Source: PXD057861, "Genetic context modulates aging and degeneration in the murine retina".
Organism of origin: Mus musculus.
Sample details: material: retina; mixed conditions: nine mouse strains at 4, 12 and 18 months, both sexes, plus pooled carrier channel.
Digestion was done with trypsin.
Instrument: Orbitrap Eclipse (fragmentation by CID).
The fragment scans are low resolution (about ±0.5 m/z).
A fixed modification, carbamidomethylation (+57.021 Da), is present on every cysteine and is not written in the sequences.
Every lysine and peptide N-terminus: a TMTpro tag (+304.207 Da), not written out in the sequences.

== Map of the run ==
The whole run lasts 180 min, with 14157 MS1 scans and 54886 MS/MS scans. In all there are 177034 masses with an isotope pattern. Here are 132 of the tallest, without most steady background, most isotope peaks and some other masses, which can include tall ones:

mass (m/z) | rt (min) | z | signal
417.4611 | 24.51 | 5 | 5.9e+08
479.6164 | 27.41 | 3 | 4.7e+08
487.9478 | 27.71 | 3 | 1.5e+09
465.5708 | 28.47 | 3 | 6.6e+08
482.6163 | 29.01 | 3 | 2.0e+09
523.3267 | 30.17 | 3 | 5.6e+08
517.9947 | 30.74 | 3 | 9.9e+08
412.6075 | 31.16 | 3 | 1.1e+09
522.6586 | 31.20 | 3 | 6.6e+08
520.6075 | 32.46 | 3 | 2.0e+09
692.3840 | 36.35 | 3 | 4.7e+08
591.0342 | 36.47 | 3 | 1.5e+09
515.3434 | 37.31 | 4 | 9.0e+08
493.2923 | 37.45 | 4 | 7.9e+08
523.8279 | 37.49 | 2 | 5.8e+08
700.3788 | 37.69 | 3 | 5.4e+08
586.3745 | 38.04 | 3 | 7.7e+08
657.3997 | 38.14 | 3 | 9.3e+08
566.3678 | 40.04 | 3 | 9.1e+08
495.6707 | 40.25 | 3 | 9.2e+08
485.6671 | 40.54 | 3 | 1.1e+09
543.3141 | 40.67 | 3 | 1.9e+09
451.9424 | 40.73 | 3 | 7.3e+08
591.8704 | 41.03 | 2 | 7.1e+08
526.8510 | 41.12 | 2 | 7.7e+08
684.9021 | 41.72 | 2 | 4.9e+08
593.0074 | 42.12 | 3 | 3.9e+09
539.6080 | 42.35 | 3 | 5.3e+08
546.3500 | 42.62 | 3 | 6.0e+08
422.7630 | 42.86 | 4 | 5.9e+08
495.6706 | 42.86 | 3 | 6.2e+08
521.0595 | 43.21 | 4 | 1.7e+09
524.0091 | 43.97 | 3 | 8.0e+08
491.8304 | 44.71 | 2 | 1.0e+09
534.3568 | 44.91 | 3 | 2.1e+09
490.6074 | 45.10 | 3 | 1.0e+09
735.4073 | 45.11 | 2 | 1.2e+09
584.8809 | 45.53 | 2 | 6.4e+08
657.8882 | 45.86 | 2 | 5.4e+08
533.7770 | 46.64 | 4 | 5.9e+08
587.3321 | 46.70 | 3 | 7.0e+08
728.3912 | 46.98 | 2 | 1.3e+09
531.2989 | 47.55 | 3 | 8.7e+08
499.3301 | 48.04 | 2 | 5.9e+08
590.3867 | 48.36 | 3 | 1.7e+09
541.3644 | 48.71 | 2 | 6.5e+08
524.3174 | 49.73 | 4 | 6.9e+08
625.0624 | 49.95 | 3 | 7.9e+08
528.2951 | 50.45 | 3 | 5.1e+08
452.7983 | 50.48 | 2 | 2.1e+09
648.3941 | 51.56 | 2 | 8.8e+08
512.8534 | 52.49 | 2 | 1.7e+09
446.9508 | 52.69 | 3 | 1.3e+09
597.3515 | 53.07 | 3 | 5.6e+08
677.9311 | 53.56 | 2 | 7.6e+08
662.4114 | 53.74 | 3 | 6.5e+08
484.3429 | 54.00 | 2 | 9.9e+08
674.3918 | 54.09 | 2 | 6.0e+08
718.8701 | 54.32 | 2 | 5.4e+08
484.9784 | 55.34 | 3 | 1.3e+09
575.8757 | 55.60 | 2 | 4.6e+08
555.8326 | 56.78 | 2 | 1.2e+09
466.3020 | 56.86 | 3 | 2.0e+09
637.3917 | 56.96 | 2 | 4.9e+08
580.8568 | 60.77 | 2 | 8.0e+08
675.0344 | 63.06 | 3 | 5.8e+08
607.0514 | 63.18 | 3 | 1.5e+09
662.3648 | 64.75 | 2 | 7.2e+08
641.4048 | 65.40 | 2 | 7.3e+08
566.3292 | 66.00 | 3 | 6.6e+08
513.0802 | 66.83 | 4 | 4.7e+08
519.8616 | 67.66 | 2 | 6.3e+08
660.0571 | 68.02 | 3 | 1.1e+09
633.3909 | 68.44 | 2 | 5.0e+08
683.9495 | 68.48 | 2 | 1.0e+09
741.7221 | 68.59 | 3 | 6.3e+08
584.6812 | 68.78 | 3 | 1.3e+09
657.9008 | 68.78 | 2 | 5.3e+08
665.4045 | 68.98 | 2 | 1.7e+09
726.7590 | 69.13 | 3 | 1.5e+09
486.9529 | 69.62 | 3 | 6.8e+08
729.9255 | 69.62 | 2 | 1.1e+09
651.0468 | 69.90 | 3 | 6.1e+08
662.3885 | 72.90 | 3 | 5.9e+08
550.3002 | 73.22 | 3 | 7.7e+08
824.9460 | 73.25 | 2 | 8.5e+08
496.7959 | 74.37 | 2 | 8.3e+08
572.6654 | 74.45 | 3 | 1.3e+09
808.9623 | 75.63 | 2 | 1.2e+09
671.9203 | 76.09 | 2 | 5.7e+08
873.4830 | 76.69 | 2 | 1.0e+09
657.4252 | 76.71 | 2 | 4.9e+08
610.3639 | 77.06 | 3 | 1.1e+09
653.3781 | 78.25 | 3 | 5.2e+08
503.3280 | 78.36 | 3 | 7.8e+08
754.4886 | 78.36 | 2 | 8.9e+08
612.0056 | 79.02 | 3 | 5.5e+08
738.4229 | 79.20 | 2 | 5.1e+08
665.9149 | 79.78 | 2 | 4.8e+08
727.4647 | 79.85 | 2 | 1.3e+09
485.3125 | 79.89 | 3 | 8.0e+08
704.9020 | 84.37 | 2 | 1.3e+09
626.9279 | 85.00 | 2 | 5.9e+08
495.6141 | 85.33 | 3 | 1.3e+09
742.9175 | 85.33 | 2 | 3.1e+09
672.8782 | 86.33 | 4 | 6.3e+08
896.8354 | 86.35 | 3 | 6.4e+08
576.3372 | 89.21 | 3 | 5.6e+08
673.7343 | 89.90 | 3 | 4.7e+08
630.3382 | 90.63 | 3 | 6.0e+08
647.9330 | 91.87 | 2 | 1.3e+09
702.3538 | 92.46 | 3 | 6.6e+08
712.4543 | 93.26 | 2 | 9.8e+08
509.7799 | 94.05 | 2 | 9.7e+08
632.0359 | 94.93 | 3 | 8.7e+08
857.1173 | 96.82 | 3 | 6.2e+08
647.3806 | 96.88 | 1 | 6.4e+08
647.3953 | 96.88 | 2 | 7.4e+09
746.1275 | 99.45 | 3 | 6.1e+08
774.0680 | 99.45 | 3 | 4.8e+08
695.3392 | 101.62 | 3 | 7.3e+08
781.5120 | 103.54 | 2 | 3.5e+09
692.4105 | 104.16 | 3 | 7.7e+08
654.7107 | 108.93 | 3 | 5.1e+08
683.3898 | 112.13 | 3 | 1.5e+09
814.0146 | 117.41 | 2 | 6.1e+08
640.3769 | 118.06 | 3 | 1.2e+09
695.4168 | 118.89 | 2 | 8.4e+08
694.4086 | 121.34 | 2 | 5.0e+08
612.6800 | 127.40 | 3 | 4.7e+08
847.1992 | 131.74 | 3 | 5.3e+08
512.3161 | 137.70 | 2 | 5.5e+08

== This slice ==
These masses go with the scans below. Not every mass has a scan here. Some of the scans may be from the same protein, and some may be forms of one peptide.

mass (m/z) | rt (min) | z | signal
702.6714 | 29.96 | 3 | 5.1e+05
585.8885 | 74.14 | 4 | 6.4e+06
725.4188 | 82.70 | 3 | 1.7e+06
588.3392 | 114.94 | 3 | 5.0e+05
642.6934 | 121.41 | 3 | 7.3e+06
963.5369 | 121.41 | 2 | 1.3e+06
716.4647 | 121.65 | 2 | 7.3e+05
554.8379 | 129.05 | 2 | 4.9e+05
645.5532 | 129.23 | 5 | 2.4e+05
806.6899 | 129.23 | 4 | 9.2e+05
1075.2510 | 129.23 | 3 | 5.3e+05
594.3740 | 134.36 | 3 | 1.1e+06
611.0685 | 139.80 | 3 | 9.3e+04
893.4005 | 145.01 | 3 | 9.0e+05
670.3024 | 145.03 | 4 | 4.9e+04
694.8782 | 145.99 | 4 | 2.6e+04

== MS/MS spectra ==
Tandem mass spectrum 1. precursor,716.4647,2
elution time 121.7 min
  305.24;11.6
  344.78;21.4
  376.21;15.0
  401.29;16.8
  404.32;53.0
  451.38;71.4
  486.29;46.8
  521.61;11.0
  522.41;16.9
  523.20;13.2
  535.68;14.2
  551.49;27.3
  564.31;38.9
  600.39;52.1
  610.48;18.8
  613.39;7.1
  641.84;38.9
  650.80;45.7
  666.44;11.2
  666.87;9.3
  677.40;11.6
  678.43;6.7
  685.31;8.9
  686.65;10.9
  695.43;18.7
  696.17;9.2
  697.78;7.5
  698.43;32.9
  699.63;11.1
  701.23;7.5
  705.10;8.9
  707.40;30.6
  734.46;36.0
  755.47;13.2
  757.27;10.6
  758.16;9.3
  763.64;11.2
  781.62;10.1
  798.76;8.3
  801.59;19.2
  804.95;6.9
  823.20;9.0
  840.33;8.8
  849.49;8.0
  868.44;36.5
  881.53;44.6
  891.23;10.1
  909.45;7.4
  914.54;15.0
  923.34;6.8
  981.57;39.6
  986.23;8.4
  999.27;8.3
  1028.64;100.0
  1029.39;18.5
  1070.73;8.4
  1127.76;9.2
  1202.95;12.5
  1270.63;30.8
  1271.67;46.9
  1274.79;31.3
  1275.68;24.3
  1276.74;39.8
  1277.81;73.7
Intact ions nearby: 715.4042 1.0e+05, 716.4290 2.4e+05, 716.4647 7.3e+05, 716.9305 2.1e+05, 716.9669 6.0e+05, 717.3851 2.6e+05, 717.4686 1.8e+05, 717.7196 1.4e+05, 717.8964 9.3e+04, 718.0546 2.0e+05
Annotation:
376.21 → a1
404.32 → b1
451.38 → y1
564.31 → y2
677.40 → y3
678.43 → y3 iso1
698.43 → b3
707.40 → p-H2O²⁺
734.46 → y4
755.47 → b4
868.44 → b5
881.53 → y5
981.57 → b6
1028.64 → y6
Top hit: VFFGLLK [99%]

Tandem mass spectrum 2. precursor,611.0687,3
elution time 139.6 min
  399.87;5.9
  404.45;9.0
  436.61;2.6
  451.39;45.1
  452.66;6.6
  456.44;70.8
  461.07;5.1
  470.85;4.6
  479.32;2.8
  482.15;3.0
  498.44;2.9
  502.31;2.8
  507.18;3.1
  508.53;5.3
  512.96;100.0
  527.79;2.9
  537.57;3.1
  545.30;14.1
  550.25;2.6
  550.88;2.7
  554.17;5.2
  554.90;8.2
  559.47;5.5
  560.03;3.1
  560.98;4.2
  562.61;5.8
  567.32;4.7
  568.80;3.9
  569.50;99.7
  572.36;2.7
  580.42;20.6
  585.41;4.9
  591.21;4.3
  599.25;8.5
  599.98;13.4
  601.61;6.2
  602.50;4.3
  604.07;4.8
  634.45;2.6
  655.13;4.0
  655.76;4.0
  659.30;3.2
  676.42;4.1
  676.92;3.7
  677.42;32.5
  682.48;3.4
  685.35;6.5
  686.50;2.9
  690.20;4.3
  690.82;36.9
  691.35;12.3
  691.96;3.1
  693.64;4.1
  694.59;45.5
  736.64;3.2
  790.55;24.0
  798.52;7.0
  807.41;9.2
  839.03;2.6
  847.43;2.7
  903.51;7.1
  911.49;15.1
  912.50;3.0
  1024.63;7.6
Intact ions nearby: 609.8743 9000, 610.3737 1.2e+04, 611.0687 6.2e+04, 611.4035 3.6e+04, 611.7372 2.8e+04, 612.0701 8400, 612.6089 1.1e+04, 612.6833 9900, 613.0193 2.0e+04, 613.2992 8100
Annotation:
404.45 → y4²⁺
451.39 → y1
456.44 → b6²⁺
512.96 → b7²⁺
569.50 → b8²⁺
580.42 → y2
685.35 → b4
686.50 → b4 iso1
690.82 → b10²⁺
694.59 → y3
790.55 → y4-NH3
798.52 → b5
807.41 → y4
911.49 → b6
912.50 → b6 iso1
1024.63 → b7
Top hit: PLLGLILLNEK [99%]

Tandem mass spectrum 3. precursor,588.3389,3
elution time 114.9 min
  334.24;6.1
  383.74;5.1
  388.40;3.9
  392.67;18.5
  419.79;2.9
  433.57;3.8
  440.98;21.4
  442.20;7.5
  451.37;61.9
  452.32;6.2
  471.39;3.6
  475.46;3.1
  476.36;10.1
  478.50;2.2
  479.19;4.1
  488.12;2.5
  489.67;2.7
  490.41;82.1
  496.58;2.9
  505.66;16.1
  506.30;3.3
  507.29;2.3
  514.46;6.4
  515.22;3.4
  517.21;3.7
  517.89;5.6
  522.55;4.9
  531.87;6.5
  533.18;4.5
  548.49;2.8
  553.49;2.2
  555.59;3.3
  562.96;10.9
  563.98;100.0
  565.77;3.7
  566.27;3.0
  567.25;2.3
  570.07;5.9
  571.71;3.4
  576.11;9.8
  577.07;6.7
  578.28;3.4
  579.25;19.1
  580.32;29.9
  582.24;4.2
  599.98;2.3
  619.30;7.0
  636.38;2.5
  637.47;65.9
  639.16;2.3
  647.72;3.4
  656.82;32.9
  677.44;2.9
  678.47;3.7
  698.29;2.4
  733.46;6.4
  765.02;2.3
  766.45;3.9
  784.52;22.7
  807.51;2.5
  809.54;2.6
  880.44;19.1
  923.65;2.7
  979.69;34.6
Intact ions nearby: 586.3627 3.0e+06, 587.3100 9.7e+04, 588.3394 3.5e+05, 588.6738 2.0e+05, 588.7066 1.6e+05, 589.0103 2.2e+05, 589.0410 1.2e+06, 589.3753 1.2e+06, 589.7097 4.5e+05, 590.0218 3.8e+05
Annotation:
392.67 → y4²⁺
440.98 → b5²⁺
451.37 → y1
452.32 → y1 iso1
490.41 → b6²⁺
563.98 → b7²⁺
580.32 → y2
637.47 → y3
656.82 → b9²⁺
733.46 → b4
766.45 → y4-H2O
784.52 → y4
880.44 → b5
979.69 → b6
Top hit: PSPFFVFGEK [99%]

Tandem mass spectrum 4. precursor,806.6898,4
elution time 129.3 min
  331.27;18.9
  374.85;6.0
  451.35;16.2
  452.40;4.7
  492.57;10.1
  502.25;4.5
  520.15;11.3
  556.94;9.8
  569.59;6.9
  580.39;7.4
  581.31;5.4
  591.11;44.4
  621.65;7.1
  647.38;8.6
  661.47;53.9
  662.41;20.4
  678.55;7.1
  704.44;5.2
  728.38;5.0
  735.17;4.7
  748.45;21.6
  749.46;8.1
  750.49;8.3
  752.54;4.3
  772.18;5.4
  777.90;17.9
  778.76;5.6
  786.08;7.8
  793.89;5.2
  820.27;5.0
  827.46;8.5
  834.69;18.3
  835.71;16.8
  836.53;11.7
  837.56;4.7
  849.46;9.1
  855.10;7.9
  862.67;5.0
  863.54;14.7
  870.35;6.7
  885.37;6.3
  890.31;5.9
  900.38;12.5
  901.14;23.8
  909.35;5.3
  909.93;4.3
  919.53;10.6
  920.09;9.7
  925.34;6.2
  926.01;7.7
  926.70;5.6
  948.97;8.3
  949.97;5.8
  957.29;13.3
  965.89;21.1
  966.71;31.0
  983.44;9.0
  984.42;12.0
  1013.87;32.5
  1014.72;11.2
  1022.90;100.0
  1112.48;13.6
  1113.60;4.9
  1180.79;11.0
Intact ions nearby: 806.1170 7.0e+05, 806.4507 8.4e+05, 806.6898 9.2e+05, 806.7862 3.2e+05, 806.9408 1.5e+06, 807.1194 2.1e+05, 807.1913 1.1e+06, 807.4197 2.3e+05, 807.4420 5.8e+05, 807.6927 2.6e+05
Annotation:
331.27 → y3²⁺
374.85 → y4²⁺
451.35 → y1
452.40 → y1 iso1
556.94 → b7²⁺
591.11 → y8²⁺
647.38 → y9²⁺
661.47 → y3
662.41 → y3 iso1
748.45 → y4
749.46 → y4 iso1
777.90 → y11²⁺
870.35 → b5
948.97 → y14²⁺
965.89 → b14²⁺
983.44 → b6
1022.90 → b15²⁺
1180.79 → y8
Top hit: ESVSYLESQQNTFLIPTSFSPLK [99%]

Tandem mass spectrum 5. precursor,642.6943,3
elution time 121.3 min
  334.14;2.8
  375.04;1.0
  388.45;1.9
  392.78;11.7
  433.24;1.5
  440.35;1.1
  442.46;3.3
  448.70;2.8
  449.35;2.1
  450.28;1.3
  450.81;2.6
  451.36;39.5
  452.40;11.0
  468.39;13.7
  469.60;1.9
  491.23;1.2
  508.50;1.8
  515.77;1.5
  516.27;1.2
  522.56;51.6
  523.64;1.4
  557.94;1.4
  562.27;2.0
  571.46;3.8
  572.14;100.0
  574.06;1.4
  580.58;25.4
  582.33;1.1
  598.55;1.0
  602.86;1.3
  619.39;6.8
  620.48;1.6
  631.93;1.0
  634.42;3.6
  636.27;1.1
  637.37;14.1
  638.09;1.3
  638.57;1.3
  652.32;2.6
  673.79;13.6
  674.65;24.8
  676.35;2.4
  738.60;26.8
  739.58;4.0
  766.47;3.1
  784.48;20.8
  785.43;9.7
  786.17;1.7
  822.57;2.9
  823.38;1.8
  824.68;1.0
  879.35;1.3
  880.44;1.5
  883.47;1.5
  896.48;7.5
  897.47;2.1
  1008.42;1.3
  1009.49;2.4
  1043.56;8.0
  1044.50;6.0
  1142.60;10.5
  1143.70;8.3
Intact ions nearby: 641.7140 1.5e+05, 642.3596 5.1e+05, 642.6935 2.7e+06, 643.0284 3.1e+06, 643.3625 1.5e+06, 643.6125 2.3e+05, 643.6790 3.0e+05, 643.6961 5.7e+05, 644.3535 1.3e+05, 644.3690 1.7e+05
Compared with scan 3, the neutral mass is about 163.07 Da heavier. Recurring here: that scan's y1, y3, y4 and y4²⁺. Moved by the same mass, divided by the ion's charge: that scan's b4 to 896.48 (b5 here), b5 to 1043.56 (b6 here), b5²⁺ to 522.56 (b6²⁺ here), b6 to 1142.60 (b7 here), b6²⁺ to 572.14 (b7²⁺ here).
Annotation:
392.78 → y4²⁺
442.46 → y5²⁺
448.70 → b5²⁺
451.36 → y1
452.40 → y1 iso1
468.39 → b1
522.56 → b6²⁺
572.14 → b7²⁺
580.58 → y7-H2O²⁺ or y2
619.39 → y3-H2O
620.48 → y3-H2O iso1
634.42 → b3-H2O
637.37 → y3
652.32 → b3
673.79 → b9²⁺
738.60 → b10²⁺
766.47 → y4-H2O
784.48 → y4
785.43 → y4 iso1
896.48 → b5
897.47 → b5 iso1
1043.56 → b6
1044.50 → b6 iso1
1142.60 → b7
1143.70 → b7 iso1
Top hit: YPSPFFVFGEK [99%]

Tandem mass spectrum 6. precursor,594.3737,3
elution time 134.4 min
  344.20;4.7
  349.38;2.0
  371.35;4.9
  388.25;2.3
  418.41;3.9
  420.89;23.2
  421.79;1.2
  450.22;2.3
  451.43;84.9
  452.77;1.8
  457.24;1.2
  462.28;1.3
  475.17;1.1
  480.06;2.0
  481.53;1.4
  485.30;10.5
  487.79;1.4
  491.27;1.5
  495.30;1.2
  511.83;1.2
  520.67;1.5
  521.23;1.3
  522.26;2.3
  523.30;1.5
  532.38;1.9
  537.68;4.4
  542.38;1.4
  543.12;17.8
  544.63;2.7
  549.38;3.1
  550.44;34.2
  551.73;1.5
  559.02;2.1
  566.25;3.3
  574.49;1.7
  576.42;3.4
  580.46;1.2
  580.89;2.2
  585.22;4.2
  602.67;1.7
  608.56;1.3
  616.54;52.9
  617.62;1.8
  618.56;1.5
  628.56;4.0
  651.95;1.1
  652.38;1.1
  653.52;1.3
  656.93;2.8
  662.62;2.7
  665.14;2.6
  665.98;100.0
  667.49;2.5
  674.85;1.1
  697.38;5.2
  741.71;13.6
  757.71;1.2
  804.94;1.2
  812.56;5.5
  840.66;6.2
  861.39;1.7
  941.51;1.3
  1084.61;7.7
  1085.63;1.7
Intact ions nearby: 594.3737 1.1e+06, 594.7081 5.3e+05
Annotation:
418.41 → b1
420.89 → b5²⁺
451.43 → y1
485.30 → b6²⁺
543.12 → b7²⁺
550.44 → y2
616.54 → b8²⁺
628.56 → b3
656.93 → b9-H2O²⁺
665.98 → b9²⁺
697.38 → y3
741.71 → b4
812.56 → y4
840.66 → b5
1084.61 → b7
1085.63 → b7 iso1
Top hit: LPLIVEDFVK [99%]

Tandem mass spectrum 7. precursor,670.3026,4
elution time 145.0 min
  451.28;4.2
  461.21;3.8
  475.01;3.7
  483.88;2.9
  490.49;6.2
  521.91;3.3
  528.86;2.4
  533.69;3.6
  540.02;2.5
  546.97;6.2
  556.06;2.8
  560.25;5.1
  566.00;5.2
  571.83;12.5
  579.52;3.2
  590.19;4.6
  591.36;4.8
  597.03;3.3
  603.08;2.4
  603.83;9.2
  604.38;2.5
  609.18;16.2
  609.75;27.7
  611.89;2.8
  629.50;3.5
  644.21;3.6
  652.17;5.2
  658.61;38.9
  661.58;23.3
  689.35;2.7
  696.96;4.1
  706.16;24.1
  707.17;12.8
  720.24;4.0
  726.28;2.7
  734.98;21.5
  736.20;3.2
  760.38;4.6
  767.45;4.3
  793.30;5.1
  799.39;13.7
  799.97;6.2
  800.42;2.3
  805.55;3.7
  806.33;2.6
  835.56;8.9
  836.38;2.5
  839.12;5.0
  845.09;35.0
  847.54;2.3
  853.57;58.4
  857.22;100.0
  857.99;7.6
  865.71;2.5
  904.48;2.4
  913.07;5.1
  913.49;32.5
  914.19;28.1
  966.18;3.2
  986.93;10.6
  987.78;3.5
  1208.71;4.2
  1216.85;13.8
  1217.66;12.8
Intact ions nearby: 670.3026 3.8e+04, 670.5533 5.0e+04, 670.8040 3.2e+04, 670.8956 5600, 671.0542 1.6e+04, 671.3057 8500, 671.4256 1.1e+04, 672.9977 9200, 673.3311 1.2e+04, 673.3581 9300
Annotation:
591.36 → y5
603.83 → b8²⁺
661.58 → b9²⁺
706.16 → y6
707.17 → y6 iso1
734.98 → b10²⁺
799.39 → b11²⁺
853.57 → y7
857.22 → b12²⁺
913.49 → b13²⁺
986.93 → b14²⁺
1216.85 → b18²⁺
Top hit: AVHADFFNDFEDLFDDDDVQ [99%]

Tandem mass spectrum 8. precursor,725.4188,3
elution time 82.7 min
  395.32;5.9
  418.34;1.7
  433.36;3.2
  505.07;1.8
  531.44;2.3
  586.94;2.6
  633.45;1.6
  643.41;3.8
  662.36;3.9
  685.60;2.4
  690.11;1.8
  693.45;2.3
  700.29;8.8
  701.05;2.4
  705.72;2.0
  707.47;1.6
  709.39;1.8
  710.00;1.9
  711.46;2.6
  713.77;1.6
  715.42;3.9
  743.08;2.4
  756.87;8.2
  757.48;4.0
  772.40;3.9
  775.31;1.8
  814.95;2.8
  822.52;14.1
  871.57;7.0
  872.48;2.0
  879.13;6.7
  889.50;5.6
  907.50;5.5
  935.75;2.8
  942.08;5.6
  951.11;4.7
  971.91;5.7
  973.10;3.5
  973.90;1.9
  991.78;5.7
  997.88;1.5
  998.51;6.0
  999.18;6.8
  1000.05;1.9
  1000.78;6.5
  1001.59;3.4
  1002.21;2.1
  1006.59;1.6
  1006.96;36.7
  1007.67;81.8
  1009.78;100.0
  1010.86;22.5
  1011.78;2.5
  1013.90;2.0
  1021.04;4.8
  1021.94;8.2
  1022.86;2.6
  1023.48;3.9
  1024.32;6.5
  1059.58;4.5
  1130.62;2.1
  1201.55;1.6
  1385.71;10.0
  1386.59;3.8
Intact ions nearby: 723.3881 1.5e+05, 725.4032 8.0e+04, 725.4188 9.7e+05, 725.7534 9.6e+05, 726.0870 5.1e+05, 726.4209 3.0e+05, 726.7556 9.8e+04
Annotation:
395.32 → b4²⁺
433.36 → b1
531.44 → y5
586.94 → b9²⁺
643.41 → b10²⁺
662.36 → y6
693.45 → y14²⁺
700.29 → b11²⁺
756.87 → b12²⁺
772.40 → b4-NH3
814.95 → y16²⁺
822.52 → b13²⁺
879.13 → b14²⁺
889.50 → y8
907.50 → b15²⁺
951.11 → b16²⁺
1000.78 → b17²⁺
1059.58 → y10
1130.62 → y11
1385.71 → y14
1386.59 → y14 iso1
Top hit: QISRPSAAGINLMIGSVR [99%]

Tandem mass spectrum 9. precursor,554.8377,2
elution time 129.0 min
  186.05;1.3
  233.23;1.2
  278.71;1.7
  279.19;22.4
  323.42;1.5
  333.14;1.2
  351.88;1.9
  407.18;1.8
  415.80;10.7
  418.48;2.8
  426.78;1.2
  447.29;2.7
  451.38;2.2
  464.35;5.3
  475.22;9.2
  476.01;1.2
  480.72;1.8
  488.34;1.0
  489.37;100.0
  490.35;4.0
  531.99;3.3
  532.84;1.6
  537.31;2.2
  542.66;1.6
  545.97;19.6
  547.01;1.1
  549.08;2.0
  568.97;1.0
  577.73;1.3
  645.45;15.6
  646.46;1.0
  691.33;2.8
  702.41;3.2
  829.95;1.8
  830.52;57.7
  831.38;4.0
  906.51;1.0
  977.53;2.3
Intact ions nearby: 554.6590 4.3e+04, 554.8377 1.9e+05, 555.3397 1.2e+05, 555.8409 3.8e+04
Annotation:
279.19 → y2
418.48 → b1
464.35 → y4
475.22 → b2
545.97 → p-H2O²⁺
645.45 → b4
646.46 → b4 iso1
691.33 → y7
702.41 → b5
830.52 → b6
831.38 → b6 iso1
977.53 → b7
Top hit: LGGIGQFL [99%]

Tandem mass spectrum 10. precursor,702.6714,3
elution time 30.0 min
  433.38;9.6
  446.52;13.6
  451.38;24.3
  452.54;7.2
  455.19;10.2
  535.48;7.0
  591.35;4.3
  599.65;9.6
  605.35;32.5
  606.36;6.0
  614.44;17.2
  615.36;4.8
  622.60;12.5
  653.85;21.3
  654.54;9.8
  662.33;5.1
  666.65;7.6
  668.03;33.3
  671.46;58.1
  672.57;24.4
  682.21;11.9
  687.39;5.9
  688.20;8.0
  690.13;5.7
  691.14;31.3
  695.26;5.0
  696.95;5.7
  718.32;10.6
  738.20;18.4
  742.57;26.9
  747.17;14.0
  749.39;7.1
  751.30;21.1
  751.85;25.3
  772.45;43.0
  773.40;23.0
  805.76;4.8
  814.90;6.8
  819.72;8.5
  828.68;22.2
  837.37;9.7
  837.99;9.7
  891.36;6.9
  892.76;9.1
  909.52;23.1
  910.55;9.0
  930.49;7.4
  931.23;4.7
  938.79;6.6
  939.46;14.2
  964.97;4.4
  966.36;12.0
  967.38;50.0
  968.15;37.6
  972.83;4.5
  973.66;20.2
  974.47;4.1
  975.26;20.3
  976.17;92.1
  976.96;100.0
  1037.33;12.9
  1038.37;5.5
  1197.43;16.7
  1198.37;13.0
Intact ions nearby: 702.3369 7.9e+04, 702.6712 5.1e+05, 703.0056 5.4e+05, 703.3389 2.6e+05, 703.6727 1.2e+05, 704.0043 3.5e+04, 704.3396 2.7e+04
Annotation:
433.38 → b1 or y1-H2O
451.38 → y1
452.54 → y1 iso1
455.19 → b6²⁺
535.48 → y6²⁺
599.65 → y7²⁺ or b8²⁺
605.35 → b3
606.36 → b3 iso1
614.44 → y2
615.36 → y2 iso1
662.33 → b4
668.03 → b9²⁺
671.46 → y3
672.57 → y3 iso1
718.32 → b10²⁺
742.57 → y10-H2O²⁺
747.17 → b11²⁺
749.39 → b5
751.30 → y10²⁺
772.45 → y4
773.40 → y4 iso1
828.68 → b12²⁺ or y12-H2O²⁺
837.37 → y12²⁺
909.52 → y5
910.55 → y5 iso1
1197.43 → b8
1198.37 → b8 iso1
Top hit: QGDGSCQCHTGYK [99%]

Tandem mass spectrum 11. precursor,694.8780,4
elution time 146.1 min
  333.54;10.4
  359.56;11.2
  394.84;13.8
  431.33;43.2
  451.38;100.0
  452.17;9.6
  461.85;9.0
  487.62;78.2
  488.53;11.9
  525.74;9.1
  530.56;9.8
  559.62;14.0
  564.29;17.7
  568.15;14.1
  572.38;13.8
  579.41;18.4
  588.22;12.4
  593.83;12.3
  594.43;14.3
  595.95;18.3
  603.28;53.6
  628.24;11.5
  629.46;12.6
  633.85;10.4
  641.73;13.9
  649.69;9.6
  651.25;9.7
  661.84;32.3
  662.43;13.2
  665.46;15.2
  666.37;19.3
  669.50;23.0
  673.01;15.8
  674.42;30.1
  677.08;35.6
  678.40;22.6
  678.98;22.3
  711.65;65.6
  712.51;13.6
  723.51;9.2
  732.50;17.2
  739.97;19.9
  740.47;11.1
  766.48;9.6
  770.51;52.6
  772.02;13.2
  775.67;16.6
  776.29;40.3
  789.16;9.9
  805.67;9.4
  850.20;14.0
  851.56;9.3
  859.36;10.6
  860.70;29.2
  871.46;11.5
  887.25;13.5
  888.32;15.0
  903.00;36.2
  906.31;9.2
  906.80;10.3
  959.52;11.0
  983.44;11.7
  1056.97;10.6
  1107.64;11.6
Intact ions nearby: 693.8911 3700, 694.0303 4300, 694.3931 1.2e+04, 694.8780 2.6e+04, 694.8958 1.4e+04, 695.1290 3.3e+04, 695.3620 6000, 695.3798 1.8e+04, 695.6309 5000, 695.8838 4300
Annotation: no assignments
Top hit: no confident match

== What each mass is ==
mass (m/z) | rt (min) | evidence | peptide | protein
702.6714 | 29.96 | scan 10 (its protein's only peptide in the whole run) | QGDGSCQCHTGYK | Creld2 (rests on one peptide)
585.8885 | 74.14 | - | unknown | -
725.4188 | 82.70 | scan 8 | QISRPSAAGINLMIGSVR | Dhx9
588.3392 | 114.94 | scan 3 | PSPFFVFGEK | Dhx9
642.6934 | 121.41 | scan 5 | YPSPFFVFGEK | Dhx9
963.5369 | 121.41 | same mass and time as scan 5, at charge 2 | YPSPFFVFGEK | Dhx9
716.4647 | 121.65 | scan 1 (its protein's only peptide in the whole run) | VFFGLLK | Taf5 (rests on one peptide)
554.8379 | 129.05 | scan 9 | LGGIGQFL | Dhx9
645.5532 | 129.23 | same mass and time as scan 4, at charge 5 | ESVSYLESQQNTFLIPTSFSPLK | Nipsnap3b
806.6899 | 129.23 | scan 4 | ESVSYLESQQNTFLIPTSFSPLK | Nipsnap3b
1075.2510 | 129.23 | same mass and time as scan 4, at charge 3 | ESVSYLESQQNTFLIPTSFSPLK | Nipsnap3b
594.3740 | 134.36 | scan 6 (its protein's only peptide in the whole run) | LPLIVEDFVK | Gatd1 (rests on one peptide)
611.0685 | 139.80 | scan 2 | PLLGLILLNEK | Xpo7 (or a close relative)
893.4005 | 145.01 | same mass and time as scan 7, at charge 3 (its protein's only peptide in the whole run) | AVHADFFNDFEDLFDDDDVQ | Cops9 (rests on one peptide)
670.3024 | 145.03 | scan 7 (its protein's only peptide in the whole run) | AVHADFFNDFEDLFDDDDVQ | Cops9 (rests on one peptide)
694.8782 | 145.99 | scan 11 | unknown | -

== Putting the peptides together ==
- Scans 3, 5, 8 and 9: 4 peptides of ATP-dependent RNA helicase A (Dhx9, O70133). These scans cover residues 812-819, 1040-1050 and 1138-1155 of its 1380 residues.